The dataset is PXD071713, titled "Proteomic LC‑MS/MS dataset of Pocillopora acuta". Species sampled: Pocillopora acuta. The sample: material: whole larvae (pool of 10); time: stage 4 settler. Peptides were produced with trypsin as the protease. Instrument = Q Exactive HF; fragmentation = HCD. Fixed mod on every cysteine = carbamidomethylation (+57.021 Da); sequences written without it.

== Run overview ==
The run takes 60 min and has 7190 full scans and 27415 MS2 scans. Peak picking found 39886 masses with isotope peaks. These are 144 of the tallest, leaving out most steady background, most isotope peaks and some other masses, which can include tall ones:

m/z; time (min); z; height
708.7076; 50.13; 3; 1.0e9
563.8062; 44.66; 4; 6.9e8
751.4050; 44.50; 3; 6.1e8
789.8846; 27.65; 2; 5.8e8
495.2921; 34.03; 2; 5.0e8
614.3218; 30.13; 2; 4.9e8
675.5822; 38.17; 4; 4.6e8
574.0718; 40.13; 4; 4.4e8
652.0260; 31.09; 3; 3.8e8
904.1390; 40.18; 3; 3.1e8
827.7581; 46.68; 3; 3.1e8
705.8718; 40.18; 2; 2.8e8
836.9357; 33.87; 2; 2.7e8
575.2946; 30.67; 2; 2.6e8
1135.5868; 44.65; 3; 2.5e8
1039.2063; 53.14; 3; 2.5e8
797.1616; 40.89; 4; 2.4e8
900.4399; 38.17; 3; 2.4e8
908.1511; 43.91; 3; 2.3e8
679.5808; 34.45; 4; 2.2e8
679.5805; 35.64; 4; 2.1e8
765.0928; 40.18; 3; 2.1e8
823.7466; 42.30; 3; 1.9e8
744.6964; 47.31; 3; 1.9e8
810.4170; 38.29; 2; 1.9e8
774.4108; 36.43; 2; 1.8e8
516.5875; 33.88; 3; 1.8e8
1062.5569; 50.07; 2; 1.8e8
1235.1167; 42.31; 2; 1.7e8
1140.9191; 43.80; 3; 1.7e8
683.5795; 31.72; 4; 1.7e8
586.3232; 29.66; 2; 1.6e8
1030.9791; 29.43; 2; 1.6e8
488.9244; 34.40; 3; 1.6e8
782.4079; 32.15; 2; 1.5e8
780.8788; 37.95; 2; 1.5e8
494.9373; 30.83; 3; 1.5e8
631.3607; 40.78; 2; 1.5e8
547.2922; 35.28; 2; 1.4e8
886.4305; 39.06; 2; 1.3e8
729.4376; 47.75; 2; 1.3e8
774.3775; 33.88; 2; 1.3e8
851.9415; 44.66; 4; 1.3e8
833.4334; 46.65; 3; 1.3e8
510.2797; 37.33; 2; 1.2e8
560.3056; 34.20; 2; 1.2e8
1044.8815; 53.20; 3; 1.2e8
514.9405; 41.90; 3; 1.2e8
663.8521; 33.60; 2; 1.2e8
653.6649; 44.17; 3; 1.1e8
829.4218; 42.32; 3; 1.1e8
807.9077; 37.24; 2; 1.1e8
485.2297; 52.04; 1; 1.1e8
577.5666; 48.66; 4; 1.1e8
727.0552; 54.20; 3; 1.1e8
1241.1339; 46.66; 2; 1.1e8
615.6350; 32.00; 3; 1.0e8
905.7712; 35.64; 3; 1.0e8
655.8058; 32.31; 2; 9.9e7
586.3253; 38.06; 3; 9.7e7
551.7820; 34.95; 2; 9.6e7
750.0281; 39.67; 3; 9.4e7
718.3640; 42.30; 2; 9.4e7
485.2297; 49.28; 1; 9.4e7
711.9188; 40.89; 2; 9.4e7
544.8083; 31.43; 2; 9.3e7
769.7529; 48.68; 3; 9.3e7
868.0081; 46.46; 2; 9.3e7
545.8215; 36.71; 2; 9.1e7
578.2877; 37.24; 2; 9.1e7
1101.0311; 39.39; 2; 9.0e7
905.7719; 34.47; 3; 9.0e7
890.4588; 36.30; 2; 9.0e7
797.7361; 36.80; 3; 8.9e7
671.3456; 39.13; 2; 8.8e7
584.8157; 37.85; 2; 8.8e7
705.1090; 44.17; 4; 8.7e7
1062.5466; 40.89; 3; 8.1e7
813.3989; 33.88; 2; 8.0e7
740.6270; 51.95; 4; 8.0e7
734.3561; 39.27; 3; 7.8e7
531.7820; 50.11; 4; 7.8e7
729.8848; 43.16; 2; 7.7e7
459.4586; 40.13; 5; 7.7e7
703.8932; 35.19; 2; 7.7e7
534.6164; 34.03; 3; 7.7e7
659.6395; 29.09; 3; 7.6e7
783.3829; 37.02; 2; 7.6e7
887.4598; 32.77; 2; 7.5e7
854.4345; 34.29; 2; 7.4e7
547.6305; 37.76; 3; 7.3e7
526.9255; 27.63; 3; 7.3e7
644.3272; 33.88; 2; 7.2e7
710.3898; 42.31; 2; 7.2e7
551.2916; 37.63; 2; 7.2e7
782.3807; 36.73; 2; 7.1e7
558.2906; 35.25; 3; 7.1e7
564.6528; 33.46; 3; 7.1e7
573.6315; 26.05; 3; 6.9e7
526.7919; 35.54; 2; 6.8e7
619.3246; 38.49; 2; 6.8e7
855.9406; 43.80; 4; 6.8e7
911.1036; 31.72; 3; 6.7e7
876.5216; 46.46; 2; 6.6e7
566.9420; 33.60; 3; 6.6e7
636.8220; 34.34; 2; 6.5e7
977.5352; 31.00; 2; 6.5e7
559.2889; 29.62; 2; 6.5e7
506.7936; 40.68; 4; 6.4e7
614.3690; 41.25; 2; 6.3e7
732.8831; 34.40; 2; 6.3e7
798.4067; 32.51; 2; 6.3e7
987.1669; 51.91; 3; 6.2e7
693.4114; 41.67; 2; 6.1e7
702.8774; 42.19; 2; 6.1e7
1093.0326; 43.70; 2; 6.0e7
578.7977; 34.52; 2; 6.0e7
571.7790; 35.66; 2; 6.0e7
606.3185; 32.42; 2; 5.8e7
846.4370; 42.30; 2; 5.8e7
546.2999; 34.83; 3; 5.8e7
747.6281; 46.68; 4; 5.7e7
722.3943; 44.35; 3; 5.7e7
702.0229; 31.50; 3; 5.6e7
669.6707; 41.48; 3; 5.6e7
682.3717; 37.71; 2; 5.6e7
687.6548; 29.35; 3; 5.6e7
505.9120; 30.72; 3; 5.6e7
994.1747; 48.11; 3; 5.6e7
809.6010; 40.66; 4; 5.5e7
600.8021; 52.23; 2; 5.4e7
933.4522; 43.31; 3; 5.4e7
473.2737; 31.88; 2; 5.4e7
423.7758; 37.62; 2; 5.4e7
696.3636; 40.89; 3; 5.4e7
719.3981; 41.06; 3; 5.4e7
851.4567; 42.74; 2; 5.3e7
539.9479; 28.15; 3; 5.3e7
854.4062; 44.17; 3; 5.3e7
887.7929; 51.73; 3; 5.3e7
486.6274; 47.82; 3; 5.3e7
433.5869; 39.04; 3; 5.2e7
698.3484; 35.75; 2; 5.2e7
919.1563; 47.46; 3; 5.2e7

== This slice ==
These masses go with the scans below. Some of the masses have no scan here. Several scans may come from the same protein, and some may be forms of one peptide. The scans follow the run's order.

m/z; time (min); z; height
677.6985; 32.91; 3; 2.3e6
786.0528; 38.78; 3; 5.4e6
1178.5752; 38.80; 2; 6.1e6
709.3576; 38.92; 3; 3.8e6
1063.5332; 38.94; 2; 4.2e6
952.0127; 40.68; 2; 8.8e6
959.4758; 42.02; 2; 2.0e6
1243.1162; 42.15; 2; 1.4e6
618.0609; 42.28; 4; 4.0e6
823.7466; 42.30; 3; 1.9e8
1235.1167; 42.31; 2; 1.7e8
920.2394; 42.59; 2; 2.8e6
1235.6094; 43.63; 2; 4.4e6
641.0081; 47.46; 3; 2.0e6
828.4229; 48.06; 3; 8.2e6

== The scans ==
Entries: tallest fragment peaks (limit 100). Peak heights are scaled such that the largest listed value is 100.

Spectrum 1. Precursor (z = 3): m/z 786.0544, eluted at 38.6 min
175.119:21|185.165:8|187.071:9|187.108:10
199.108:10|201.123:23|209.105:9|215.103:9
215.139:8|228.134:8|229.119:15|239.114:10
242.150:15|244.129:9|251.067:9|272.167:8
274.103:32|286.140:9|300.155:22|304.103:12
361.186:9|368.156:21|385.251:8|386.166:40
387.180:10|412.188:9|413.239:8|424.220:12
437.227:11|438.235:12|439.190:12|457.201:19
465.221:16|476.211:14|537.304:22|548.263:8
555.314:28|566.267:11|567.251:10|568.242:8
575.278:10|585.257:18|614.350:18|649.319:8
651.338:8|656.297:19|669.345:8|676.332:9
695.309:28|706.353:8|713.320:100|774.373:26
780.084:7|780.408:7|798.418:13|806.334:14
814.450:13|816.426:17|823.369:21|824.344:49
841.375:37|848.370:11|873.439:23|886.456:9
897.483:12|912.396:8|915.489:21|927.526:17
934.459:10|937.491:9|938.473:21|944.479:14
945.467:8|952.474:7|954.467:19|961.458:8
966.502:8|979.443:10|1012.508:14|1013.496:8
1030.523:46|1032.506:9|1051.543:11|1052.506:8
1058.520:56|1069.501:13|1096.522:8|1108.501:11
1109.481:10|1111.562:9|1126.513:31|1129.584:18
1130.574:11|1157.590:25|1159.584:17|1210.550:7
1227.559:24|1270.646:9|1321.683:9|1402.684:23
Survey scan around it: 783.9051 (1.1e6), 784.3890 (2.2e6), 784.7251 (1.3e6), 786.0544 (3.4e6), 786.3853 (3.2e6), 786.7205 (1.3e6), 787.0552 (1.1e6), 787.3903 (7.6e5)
Assignment: VGSPTIGGFVDVTGDLQGAQAHTE - near certain
Protein: Choloylglycine hydrolase/NAAA C-terminal domain-containing protein (PMEA_00025238, A0AAU9XLW7, Pocillopora meandrina)
Identified fragments:
y3 +HTE	386.17
y4 +A	457.20
y5 +Q	585.26
y6 +A	656.30
y7 +G	713.32
y8 +Q	841.38
y9 +L	954.47
y10 +D	1069.50
y11 +G	1126.51
y12 +T	1227.56
b3 +VGS	244.13
b6 +PTI	555.31
b8 +GG	669.35
b9 +F	816.43
b10 +V	915.49
b11 +D	1030.52
b12 +V	1129.58
b15 +TGD	1402.68
y3-H2O	368.16
y4-H2O	439.19
y5-H2O	567.25
y5-NH3	568.24
y7-H2O	695.31
y8-H2O	823.37
y8-NH3	824.34
y8-H2O++	412.19
y11-H2O	1108.50
y11-NH3	1109.48
y12-NH3	1210.55
b5-H2O	424.22
b6-H2O	537.30
b8-H2O	651.34
b9-H2O	798.42
b10-H2O	897.48
b11-H2O	1012.51
b12-H2O	1111.56
b23-NH3++	1096.52
int(VD-CO)	187.11
int(PT)	199.11
int(VT)	201.12
int(AH)	209.11
int(VD)	215.10
int(TI)	215.14
int(IGG)	228.13
int(DL)	229.12
int(HT)	239.11
int(LQ)	242.15
int(TGD)	274.10
int(SPT)	286.14
int(GGFV)	361.19

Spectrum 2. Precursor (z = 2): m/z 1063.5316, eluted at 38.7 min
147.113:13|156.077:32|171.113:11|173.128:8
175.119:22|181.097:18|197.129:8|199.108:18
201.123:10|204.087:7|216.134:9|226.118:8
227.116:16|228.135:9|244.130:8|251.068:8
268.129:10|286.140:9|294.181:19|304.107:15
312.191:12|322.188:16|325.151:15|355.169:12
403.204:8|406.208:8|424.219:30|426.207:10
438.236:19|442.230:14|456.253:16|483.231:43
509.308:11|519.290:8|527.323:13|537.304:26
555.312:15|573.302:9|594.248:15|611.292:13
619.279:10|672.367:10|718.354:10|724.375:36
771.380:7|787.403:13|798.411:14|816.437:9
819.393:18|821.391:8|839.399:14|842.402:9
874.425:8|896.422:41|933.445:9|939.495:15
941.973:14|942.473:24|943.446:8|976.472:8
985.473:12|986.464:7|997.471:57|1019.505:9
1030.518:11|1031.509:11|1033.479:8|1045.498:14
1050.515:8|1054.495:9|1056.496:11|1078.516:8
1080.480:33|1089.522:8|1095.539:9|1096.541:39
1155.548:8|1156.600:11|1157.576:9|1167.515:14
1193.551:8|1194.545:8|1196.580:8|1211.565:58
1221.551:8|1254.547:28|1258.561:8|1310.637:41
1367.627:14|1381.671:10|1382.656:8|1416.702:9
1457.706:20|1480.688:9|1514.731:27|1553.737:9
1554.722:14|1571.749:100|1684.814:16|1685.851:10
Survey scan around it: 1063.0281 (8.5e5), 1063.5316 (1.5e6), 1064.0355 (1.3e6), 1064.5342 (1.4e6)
Against scan 1, this peptide measures about 230.09 Da lighter. Recurring here: scan 1's b3, b6, b9 and b11. Moved by the same mass: that scan's y3 to 156.08 (y1 here), y4 to 227.12 (y2 here), y5 to 355.17 (y3 here), y6 to 426.21 (y4 here), y7 to 483.23 (y5 here).
Assignment: VGSPTIGGFVDVTGDLQGAQAH - near certain
Protein: Choloylglycine hydrolase/NAAA C-terminal domain-containing protein (PMEA_00025238, A0AAU9XLW7, Pocillopora meandrina)
Identified fragments:
y1 +H	156.08
y2 +A	227.12
y3 +Q	355.17
y4 +A	426.21
y5 +G	483.23
y6 +Q	611.29
y7 +L	724.38
y8 +D	839.40
y9 +G	896.42
y10 +T	997.47
y11 +V	1096.54
y12 +D	1211.57
y13 +V	1310.64
y14 +F	1457.71
y15 +G	1514.73
y16 +G	1571.75
y17 +I	1684.81
y19++ +PT	941.97
y20++ +S	985.47
b3 +VGS	244.13
b5 +PT	442.23
b6 +I	555.31
b9 +GGF	816.44
b11 +VD	1030.52
y8-H2O	821.39
y11-H2O	1078.52
y12-H2O	1193.55
y12-NH3	1194.55
y16-H2O	1553.74
y16-NH3	1554.72
y19-NH3++	933.45
y20-H2O++	976.47
b3-H2O	226.12
b5-H2O	424.22
b6-H2O	537.30
b9-H2O	798.41
a3	216.13
a6	527.32
int(IG)	171.11
int(VT-CO)	173.13
int(PT-H2O)	181.10
int(PT)	199.11
int(VT)	201.12
int(IGG)	228.14
int(SPT-H2O)	268.13
int(SPT)	286.14
int(PTI-H2O)	294.18
int(PTI)	312.19
int(PTIGGF)	573.30
y19++ iso1	942.47

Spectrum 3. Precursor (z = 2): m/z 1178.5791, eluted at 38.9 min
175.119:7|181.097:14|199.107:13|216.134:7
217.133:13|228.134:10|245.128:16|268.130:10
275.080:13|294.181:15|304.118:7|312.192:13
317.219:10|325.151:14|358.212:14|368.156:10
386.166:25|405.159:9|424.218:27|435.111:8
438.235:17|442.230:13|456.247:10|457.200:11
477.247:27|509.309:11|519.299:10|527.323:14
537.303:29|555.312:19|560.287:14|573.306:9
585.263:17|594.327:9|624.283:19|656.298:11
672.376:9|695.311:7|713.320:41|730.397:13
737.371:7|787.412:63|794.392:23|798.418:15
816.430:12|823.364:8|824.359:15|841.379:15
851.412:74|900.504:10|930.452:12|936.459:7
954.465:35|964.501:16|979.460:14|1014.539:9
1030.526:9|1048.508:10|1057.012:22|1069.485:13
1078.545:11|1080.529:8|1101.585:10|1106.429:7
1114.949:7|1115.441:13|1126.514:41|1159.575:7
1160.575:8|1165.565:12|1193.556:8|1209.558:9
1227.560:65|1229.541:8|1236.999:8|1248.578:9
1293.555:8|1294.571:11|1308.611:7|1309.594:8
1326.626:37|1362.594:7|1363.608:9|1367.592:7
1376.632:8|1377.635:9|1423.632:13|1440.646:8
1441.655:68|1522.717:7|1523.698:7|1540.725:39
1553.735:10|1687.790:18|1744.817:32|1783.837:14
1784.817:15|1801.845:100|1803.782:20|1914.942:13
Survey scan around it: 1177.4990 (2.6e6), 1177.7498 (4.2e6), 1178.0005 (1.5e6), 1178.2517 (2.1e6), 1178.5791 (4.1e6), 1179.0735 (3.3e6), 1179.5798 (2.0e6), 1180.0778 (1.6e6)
The same neutral mass as scan 1, in a different charge state and at about the same time. Shared peaks include scan 1's y5, y6, y7, y8, y9, y10, y11 and y12.
Assignment: VGSPTIGGFVDVTGDLQGAQAHTE - near certain
Protein: Choloylglycine hydrolase/NAAA C-terminal domain-containing protein (PMEA_00025238, A0AAU9XLW7, Pocillopora meandrina)
Identified fragments:
y3 +HTE	386.17
y4 +A	457.20
y5 +Q	585.26
y6 +A	656.30
y7 +G	713.32
y8 +Q	841.38
y9 +L	954.47
y10 +D	1069.49
y11 +G	1126.51
y12 +T	1227.56
y13 +V	1326.63
y14 +D	1441.66
y15 +V	1540.73
y16 +F	1687.79
y17 +G	1744.82
y18 +G	1801.85
y19 +I	1914.94
y21++ +PT	1057.01
b5	442.23
b6 +I	555.31
b9 +GGF	816.43
b11 +VD	1030.53
y3-H2O	368.16
y7-H2O	695.31
y8-H2O	823.36
y8-NH3	824.36
y9-H2O	936.46
y12-H2O	1209.56
y13-H2O	1308.61
y13-NH3	1309.59
y14-H2O	1423.63
y15-H2O	1522.72
y15-NH3	1523.70
y18-H2O	1783.84
y18-NH3	1784.82
y21-NH3++	1048.51
b5-H2O	424.22
b6-H2O	537.30
b7-H2O	594.33
b9-H2O	798.42
a3	216.13
a6	527.32
int(PT-H2O)	181.10
int(PT)	199.11
int(IGG)	228.13
int(PTI-H2O)	294.18
int(PTI)	312.19
int(PTIGGF)	573.31

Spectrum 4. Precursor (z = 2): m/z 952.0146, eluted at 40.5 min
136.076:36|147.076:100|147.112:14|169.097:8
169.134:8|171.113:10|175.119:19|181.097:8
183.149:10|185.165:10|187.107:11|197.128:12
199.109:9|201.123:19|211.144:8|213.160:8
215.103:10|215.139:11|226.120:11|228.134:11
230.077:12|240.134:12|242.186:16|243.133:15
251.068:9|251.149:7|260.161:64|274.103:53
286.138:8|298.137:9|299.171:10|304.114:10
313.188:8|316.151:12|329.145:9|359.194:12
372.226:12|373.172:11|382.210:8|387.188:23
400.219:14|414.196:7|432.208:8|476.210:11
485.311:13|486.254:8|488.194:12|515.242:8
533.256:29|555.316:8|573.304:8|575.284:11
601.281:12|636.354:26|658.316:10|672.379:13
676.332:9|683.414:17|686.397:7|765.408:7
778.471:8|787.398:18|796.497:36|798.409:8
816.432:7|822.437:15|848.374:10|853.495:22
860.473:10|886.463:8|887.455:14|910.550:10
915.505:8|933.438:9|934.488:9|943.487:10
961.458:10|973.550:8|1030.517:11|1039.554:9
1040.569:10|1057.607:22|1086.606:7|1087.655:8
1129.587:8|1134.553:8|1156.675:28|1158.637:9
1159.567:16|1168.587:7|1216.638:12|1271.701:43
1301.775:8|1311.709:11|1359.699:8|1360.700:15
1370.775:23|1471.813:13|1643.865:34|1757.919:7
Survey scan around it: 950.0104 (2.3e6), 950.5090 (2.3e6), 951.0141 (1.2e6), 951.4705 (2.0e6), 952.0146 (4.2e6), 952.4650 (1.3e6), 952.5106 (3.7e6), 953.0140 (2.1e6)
Assignment: IKVGSPTIGGFVDVTGDLQ - near certain
Protein: Choloylglycine hydrolase/NAAA C-terminal domain-containing protein (PMEA_00025238, A0AAU9XLW7, Pocillopora meandrina)
Identified fragments:
y1 +Q	147.08
y2 +L	260.16
y4 +GD	432.21
y5 +T	533.26
b2 +IK	242.19
b5 +VGS	485.31
b7 +PT	683.41
b8 +I	796.50
b11 +GGF	1057.61
b12 +V	1156.68
b13 +D	1271.70
b13++	636.35
b14 +V	1370.78
b15 +T	1471.81
b17 +GD	1643.87
b17++	822.44
y2-NH3	243.13
y4-H2O	414.20
y5-H2O	515.24
y18-H2O++	886.46
b11-NH3	1040.57
int(IGG)	228.13
int(TGD)	274.10
int(SPT)	286.14
int(DVT)	316.15
int(KVGS)	372.23
int(DVTG)	373.17
int(TGDL)	387.19
int(PTIGGF)	573.30

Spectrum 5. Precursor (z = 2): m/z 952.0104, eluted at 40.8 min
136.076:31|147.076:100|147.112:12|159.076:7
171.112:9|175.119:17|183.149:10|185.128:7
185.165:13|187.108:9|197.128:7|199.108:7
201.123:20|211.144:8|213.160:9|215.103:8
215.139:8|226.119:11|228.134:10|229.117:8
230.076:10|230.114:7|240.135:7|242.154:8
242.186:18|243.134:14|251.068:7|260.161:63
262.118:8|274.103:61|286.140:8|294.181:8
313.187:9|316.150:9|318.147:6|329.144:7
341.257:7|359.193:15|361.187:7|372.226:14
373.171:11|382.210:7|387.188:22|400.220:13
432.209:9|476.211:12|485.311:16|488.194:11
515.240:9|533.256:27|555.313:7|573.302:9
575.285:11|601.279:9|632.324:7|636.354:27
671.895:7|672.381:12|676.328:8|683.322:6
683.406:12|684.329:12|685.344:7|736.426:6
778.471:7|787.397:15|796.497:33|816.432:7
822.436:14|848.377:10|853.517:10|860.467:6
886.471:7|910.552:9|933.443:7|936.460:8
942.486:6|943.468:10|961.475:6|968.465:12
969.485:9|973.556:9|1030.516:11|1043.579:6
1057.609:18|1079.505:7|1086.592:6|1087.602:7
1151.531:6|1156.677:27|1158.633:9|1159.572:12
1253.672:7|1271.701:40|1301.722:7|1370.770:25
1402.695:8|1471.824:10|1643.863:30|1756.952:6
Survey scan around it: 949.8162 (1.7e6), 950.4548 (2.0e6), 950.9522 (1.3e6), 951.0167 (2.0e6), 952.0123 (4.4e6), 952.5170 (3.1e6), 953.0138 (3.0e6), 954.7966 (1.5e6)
The same precursor as scan 4 and at about the same time. Recurring here: scan 4's b14, b15, b17, b17++, y1, y2, y4 and y5.
Assignment: IKVGSPTIGGFVDVTGDLQ - near certain
Protein: Choloylglycine hydrolase/NAAA C-terminal domain-containing protein (PMEA_00025238, A0AAU9XLW7, Pocillopora meandrina)
Identified fragments:
y1 +Q	147.08
y2 +L	260.16
y4 +GD	432.21
y5 +T	533.26
y6 +V	632.32
b2 +IK	242.19
b3 +V	341.26
b5 +GS	485.31
b7 +PT	683.41
b8 +I	796.50
b9 +G	853.52
b10 +G	910.55
b11 +F	1057.61
b12 +V	1156.68
b13 +D	1271.70
b13++	636.35
b14 +V	1370.77
b15 +T	1471.82
b15++	736.43
b17 +GD	1643.86
b17++	822.44
b18 +L	1756.95
y2-NH3	243.13
y5-H2O	515.24
y18-H2O++	886.47
b8-H2O	778.47
b13-H2O	1253.67
int(TG)	159.08
int(IG)	171.11
int(VD-CO)	187.11
int(TI-H2O)	197.13
int(PT)	199.11
int(VT)	201.12
int(VD)	215.10
int(TI)	215.14
int(IGG)	228.13
int(DL)	229.12
int(GGF)	262.12
int(TGD)	274.10
int(SPT)	286.14
int(DVT)	316.15
int(GGFV)	361.19
int(KVGS)	372.23
int(DVTG)	373.17
int(TGDL)	387.19
int(PTIGGF)	573.30

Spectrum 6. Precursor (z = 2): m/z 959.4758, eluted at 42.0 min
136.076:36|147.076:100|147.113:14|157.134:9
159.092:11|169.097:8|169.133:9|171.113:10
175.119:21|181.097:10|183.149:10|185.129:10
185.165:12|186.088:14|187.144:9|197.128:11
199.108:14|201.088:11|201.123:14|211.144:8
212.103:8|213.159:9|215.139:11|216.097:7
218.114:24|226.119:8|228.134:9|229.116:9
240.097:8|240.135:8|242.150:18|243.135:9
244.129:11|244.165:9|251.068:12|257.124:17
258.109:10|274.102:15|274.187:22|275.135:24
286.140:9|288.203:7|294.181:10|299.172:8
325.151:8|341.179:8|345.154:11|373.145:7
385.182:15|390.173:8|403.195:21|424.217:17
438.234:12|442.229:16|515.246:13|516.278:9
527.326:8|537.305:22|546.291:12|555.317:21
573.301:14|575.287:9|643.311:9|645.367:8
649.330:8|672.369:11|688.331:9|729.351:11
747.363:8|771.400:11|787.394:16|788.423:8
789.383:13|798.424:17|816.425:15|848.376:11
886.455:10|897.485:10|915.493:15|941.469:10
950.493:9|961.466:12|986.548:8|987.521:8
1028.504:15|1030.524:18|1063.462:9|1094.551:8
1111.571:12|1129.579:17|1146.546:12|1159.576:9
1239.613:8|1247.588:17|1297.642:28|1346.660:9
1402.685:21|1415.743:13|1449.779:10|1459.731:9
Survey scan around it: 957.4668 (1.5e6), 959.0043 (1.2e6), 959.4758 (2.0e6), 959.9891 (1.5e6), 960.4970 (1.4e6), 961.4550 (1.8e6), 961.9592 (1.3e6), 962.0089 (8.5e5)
Compared with scan 2, this peptide measures about 208.11 Da lighter. The peaks in common include that scan's b3, b5, b6, b9 and b11.
Assignment: VGSPTIGGFVDVTGDLQGAQ - near certain
Protein: Choloylglycine hydrolase/NAAA C-terminal domain-containing protein (PMEA_00025238, A0AAU9XLW7, Pocillopora meandrina)
Identified fragments:
y1 +Q	147.08
y2 +A	218.11
y3 +G	275.14
y4 +Q	403.20
y5 +L	516.28
y7 +GD	688.33
b3 +VGS	244.13
b4 +P	341.18
b5 +T	442.23
b6 +I	555.32
b9 +GGF	816.43
b10 +V	915.49
b11 +D	1030.52
b12 +V	1129.58
b15 +TGD	1402.69
y2-NH3	201.09
y3-H2O	257.12
y3-NH3	258.11
y4-H2O	385.18
b3-H2O	226.12
b5-H2O	424.22
b6-H2O	537.31
b9-H2O	798.42
b10-H2O	897.49
b12-H2O	1111.57
int(IGG)	228.13
int(TGD)	274.10
int(SPT)	286.14
int(LQG)	299.17
int(PTIGGF)	573.30

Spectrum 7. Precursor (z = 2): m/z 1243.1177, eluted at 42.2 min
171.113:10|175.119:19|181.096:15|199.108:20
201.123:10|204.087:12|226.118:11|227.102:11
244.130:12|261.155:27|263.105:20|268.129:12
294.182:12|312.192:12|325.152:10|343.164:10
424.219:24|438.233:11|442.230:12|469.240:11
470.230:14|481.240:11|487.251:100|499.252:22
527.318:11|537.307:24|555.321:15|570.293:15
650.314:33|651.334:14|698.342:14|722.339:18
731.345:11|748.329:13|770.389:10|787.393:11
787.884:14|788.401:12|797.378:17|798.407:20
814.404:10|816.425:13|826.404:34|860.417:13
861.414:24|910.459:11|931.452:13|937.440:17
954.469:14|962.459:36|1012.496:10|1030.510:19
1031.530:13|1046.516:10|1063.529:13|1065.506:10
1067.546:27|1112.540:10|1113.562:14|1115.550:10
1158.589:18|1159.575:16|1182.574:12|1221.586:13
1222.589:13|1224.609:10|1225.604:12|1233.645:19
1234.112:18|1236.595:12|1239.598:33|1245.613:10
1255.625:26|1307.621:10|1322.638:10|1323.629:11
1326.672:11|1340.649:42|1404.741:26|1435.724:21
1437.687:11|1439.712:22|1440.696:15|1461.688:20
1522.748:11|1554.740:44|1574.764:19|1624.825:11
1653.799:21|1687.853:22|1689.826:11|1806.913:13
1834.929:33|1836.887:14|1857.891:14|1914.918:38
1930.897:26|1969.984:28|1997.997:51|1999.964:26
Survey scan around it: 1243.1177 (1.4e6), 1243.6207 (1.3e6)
Assignment: not identified

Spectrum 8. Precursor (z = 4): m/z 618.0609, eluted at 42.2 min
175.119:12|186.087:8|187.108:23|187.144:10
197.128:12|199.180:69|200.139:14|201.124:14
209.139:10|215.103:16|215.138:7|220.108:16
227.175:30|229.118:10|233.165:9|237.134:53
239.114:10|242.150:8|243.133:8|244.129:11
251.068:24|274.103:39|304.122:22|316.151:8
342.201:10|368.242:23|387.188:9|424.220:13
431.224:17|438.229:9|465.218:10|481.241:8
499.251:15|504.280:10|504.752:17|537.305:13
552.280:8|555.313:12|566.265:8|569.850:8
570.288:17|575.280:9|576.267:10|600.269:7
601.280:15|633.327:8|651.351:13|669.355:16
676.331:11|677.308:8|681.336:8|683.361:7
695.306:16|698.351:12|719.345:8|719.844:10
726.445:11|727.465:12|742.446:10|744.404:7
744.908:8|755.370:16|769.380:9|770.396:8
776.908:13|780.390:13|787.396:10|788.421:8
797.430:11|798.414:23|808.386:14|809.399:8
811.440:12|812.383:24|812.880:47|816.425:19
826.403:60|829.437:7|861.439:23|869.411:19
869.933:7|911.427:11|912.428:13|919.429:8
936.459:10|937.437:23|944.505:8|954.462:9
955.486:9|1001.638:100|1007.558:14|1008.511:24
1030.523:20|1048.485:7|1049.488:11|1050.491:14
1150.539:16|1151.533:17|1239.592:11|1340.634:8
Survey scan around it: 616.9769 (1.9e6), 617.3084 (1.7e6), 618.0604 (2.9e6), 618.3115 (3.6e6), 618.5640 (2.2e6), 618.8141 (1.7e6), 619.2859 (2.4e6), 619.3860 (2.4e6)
Against scan 3, this peptide measures about 113.07 Da heavier. Recurring here: that scan's b6, b9 and b11. Shifted by that mass: scan 3's y5 to 698.35 (y6 here), y6 to 769.38 (y7 here), y7 to 826.40 (y8 here), y8 to 954.46 (y9 here), y11 to 1239.59 (y12 here).
Assignment: VGSPTIGGFVDVTGDLQGAQAHTEL - near certain
Protein: Choloylglycine hydrolase/NAAA C-terminal domain-containing protein (PMEA_00025238, A0AAU9XLW7, Pocillopora meandrina)
Identified fragments:
y4	499.25
y5 +A	570.29
y6 +Q	698.35
y7 +A	769.38
y8 +G	826.40
y9 +Q	954.46
y12 +GDL	1239.59
y13 +T	1340.63
b3 +VGS	244.13
b6 +PTI	555.31
b8 +GG	669.36
b9 +F	816.43
b11 +VD	1030.52
y2-H2O	243.13
y4-H2O	481.24
y5-H2O	552.28
y8-H2O	808.39
y9-H2O	936.46
y9-NH3	937.44
b5-H2O	424.22
b6-H2O	537.31
b8-H2O	651.35
b9-H2O	798.41
int(TGD)	274.10
int(DVT)	316.15
int(TGDL)	387.19

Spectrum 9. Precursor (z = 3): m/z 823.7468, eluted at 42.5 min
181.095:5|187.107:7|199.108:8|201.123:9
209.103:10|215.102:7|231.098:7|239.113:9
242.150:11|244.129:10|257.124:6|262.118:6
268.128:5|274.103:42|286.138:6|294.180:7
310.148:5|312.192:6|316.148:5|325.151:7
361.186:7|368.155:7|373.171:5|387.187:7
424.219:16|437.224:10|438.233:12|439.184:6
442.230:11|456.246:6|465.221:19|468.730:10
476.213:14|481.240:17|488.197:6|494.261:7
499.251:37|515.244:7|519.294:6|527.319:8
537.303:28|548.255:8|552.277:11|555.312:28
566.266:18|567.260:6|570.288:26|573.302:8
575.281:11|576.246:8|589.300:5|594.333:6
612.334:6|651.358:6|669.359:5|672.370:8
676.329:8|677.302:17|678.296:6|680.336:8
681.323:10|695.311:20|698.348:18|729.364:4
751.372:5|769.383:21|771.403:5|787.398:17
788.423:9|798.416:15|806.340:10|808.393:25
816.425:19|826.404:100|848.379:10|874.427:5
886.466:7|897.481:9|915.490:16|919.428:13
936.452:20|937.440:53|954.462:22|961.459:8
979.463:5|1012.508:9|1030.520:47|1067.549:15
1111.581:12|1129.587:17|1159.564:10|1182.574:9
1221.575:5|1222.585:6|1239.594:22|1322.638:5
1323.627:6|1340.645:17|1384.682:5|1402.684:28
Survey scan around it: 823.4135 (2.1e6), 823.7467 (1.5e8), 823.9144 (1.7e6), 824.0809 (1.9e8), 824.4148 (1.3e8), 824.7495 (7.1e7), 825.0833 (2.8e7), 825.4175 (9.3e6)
Same neutral mass as scan 8, at another charge and at about the same time. Shared peaks include scan 8's y4, y5, y6, y7, y8, y9, y12 and y13.
Assignment: VGSPTIGGFVDVTGDLQGAQAHTEL - near certain
Protein: Choloylglycine hydrolase/NAAA C-terminal domain-containing protein (PMEA_00025238, A0AAU9XLW7, Pocillopora meandrina)
Identified fragments:
y4	499.25
y5 +A	570.29
y6 +Q	698.35
y7 +A	769.38
y8 +G	826.40
y9 +Q	954.46
y10 +L	1067.55
y11 +D	1182.57
y12 +G	1239.59
y13 +T	1340.65
b3 +VGS	244.13
b5 +PT	442.23
b6 +I	555.31
b7 +G	612.33
b8 +G	669.36
b9 +F	816.43
b10 +V	915.49
b11 +D	1030.52
b12 +V	1129.59
b15 +TGD	1402.68
y4-H2O	481.24
y5-H2O	552.28
y6-H2O	680.34
y6-NH3	681.32
y7-H2O	751.37
y8-H2O	808.39
y9-H2O	936.45
y9-NH3	937.44
y9-H2O++	468.73
y12-H2O	1221.58
y13-H2O	1322.64
y13-NH3	1323.63
b5-H2O	424.22
b6-H2O	537.30
b9-H2O	798.42
b10-H2O	897.48
b11-H2O	1012.51
b12-H2O	1111.58
b15-H2O	1384.68
a6	527.32
int(PT-H2O)	181.10
int(VD-CO)	187.11
int(PT)	199.11
int(VT)	201.12
int(AH)	209.10
int(VD)	215.10
int(TE)	231.10
int(HT)	239.11
int(LQ)	242.15
int(QGA)	257.12
int(GGF)	262.12
int(SPT-H2O)	268.13
int(TGD)	274.10
int(SPT)	286.14
int(PTI-H2O)	294.18
int(AHT)	310.15
int(PTI)	312.19
int(DVT)	316.15
int(GGFV)	361.19
int(HTE)	368.16
int(DVTG)	373.17
int(TGDL)	387.19
int(PTIGGF)	573.30
y12-H2O iso1	1222.59

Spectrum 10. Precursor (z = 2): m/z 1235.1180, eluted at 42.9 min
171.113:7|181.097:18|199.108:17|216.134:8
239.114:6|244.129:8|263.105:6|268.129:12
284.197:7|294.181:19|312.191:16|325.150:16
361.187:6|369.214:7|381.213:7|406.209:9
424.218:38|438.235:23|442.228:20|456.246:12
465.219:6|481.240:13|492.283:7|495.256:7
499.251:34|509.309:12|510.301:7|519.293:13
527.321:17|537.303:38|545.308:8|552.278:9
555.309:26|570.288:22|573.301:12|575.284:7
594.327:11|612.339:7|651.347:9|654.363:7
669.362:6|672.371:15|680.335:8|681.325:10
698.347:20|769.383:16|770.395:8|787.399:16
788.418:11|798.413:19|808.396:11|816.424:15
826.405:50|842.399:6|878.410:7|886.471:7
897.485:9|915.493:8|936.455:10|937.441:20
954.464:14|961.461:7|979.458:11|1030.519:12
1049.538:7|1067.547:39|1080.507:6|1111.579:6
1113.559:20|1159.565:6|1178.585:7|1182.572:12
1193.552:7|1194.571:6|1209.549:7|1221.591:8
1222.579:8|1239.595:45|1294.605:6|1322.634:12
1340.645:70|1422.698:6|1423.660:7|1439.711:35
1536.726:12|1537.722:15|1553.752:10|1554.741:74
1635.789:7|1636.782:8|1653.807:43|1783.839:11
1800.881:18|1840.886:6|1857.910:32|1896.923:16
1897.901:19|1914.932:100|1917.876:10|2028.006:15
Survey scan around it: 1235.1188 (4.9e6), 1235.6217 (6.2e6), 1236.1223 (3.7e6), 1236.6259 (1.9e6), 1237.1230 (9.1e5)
Same neutral mass as scan 9, at another charge and at about the same time. Shared peaks include scan 9's y6, y7, y8, y9, y10, y11, y12 and y13.
Assignment: VGSPTIGGFVDVTGDLQGAQAHTEL - near certain
Protein: Choloylglycine hydrolase/NAAA C-terminal domain-containing protein (PMEA_00025238, A0AAU9XLW7, Pocillopora meandrina)
Identified fragments:
y4	499.25
y5 +A	570.29
y6 +Q	698.35
y7 +A	769.38
y8 +G	826.41
y9 +Q	954.46
y10 +L	1067.55
y11 +D	1182.57
y12 +G	1239.60
y13 +T	1340.65
y14 +V	1439.71
y15 +D	1554.74
y16 +V	1653.81
y17 +F	1800.88
y18 +G	1857.91
y19 +G	1914.93
y20 +I	2028.01
y22++ +PT	1113.56
b3 +VGS	244.13
b5 +PT	442.23
b6 +I	555.31
b7 +G	612.34
b8 +G	669.36
b9 +F	816.42
b10 +V	915.49
b11 +D	1030.52
y4-H2O	481.24
y5-H2O	552.28
y6-H2O	680.34
y6-NH3	681.33
y8-H2O	808.40
y9-H2O	936.46
y9-NH3	937.44
y10-H2O	1049.54
y12-H2O	1221.59
y12-NH3	1222.58
y13-H2O	1322.63
y14-NH3	1422.70
y15-H2O	1536.73
y15-NH3	1537.72
y16-H2O	1635.79
y16-NH3	1636.78
y17-NH3	1783.84
y18-NH3	1840.89
y19-H2O	1896.92
y19-NH3	1897.90
b5-H2O	424.22
b6-H2O	537.30
b7-H2O	594.33
b8-H2O	651.35
b9-H2O	798.41
b10-H2O	897.49
b12-H2O	1111.58
a3	216.13
a6	527.32
int(IG)	171.11
int(PT-H2O)	181.10
int(PT)	199.11
int(HT)	239.11
int(PTI-H2O)	294.18
int(PTI)	312.19
int(GGFV)	361.19
int(PTIG)	369.21
int(PTIGGF)	573.30

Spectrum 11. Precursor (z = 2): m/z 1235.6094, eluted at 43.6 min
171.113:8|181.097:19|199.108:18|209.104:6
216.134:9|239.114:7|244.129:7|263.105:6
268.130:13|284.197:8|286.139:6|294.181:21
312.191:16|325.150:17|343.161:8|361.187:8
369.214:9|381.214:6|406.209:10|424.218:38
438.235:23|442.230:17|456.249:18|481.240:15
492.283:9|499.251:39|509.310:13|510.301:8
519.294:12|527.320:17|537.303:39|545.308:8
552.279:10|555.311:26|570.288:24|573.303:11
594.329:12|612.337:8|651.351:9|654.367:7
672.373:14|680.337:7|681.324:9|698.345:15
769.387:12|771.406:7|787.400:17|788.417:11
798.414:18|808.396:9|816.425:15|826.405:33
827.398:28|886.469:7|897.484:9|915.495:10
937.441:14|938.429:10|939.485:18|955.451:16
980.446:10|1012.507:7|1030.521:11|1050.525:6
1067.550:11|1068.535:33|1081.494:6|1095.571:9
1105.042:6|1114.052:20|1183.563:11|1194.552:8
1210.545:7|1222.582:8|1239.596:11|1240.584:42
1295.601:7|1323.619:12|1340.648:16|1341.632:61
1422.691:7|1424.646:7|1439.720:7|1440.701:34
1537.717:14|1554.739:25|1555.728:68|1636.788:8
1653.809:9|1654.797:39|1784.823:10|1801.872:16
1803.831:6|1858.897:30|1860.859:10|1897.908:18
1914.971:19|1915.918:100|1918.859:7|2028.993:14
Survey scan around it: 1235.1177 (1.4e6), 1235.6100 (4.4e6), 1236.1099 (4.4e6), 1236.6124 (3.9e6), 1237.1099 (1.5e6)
Relative to scan 10, this peptide measures about 0.98 Da heavier. Shared peaks include that scan's b9, b10, b11, y4, y5, y6, y7 and y8. Moved by the same mass: scan 10's y9 to 955.45, y10 to 1068.54, y11 to 1183.56, y12 to 1240.58, y13 to 1341.63.
Assignment: VGSPTIGGFVDVTGDLQ[+0.9840]GAQAHTEL - near certain
Protein: Choloylglycine hydrolase/NAAA C-terminal domain-containing protein (PMEA_00025238, A0AAU9XLW7, Pocillopora meandrina)
Identified fragments:
y4	499.25
y5 +A	570.29
y6 +Q	698.35
y7 +A	769.39
y8 +G	826.41
y9 +Q[+0.9840]	955.45
y10 +L	1068.54
y11 +D	1183.56
y12 +G	1240.58
y13 +T	1341.63
y14 +V	1440.70
y15 +D	1555.73
y16 +V	1654.80
y17 +F	1801.87
y18 +G	1858.90
y19 +G	1915.92
y20 +I	2028.99
y22++ +PT	1114.05
b3 +VGS	244.13
b5 +PT	442.23
b6 +I	555.31
b7 +G	612.34
b9 +GF	816.43
b10 +V	915.50
b11 +D	1030.52
y4-H2O	481.24
y5-H2O	552.28
y6-H2O	680.34
y6-NH3	681.32
y8-H2O	808.40
y9-H2O	937.44
y9-NH3	938.43
y10-H2O	1050.53
y12-H2O	1222.58
y13-H2O	1323.62
y14-H2O	1422.69
y15-H2O	1537.72
y16-H2O	1636.79
y19-H2O	1897.91
y22-H2O++	1105.04
b5-H2O	424.22
b6-H2O	537.30
b7-H2O	594.33
b8-H2O	651.35
b9-H2O	798.41
b10-H2O	897.48
b11-H2O	1012.51
a3	216.13
a6	527.32
int(IG)	171.11
int(PT-H2O)	181.10
int(PT)	199.11
int(AH)	209.10
int(HT)	239.11
int(SPT-H2O)	268.13
int(SPT)	286.14
int(PTI-H2O)	294.18
int(PTI)	312.19
int(GSPT)	343.16
int(GGFV)	361.19
int(PTIG)	369.21
int(PTIGGF)	573.30

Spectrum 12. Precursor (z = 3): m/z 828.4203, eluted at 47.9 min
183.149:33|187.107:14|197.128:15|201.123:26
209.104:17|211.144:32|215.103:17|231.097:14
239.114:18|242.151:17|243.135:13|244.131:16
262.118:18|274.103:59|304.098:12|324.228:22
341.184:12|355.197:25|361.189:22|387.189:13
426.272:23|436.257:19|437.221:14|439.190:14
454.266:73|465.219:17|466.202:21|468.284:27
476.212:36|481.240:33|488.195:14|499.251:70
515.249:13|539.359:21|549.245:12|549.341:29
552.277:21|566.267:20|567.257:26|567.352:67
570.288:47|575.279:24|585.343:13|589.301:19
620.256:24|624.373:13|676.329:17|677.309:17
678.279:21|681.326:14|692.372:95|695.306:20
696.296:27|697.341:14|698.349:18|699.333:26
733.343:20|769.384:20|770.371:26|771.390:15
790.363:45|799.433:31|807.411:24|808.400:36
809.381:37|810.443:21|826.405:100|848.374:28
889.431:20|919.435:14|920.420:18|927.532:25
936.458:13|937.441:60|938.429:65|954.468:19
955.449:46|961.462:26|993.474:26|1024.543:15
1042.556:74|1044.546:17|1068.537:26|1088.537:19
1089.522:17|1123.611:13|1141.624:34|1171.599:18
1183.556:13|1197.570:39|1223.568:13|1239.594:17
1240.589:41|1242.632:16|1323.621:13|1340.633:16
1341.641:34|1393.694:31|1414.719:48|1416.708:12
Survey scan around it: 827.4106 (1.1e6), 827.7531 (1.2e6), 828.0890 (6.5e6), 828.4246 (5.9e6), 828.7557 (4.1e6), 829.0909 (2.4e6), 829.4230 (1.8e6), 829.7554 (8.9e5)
Assignment: none found

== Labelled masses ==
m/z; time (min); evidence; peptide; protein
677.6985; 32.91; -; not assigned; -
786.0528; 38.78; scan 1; VGSPTIGGFVDVTGDLQGAQAHTE; Choloylglycine hydrolase/NAAA C-terminal domain-containing protein (A0AAU9XLW7)
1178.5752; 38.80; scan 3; VGSPTIGGFVDVTGDLQGAQAHTE; Choloylglycine hydrolase/NAAA C-terminal domain-containing protein (A0AAU9XLW7)
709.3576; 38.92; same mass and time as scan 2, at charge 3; VGSPTIGGFVDVTGDLQGAQAH; Choloylglycine hydrolase/NAAA C-terminal domain-containing protein (A0AAU9XLW7)
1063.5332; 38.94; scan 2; VGSPTIGGFVDVTGDLQGAQAH; Choloylglycine hydrolase/NAAA C-terminal domain-containing protein (A0AAU9XLW7)
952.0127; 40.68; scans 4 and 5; IKVGSPTIGGFVDVTGDLQ; Choloylglycine hydrolase/NAAA C-terminal domain-containing protein (A0AAU9XLW7)
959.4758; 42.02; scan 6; VGSPTIGGFVDVTGDLQGAQ; Choloylglycine hydrolase/NAAA C-terminal domain-containing protein (A0AAU9XLW7)
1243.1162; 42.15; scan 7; not assigned; -
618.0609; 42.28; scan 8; VGSPTIGGFVDVTGDLQGAQAHTEL; Choloylglycine hydrolase/NAAA C-terminal domain-containing protein (A0AAU9XLW7)
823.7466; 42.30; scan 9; VGSPTIGGFVDVTGDLQGAQAHTEL; Choloylglycine hydrolase/NAAA C-terminal domain-containing protein (A0AAU9XLW7)
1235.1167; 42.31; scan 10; VGSPTIGGFVDVTGDLQGAQAHTEL; Choloylglycine hydrolase/NAAA C-terminal domain-containing protein (A0AAU9XLW7)
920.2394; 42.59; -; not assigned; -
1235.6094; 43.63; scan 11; VGSPTIGGFVDVTGDLQ[+0.9840]GAQAHTEL; Choloylglycine hydrolase/NAAA C-terminal domain-containing protein (A0AAU9XLW7)
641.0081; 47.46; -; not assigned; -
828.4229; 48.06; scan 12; not assigned; -

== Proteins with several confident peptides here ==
- Scans 1, 2, 3, 4, 5, 6, 8, 9, 10 and 11: 5 peptides of Choloylglycine hydrolase/NAAA C-terminal domain-containing protein (PMEA_00025238, A0AAU9XLW7, Pocillopora meandrina). These scans cover residues 344-370 of its 370 residues.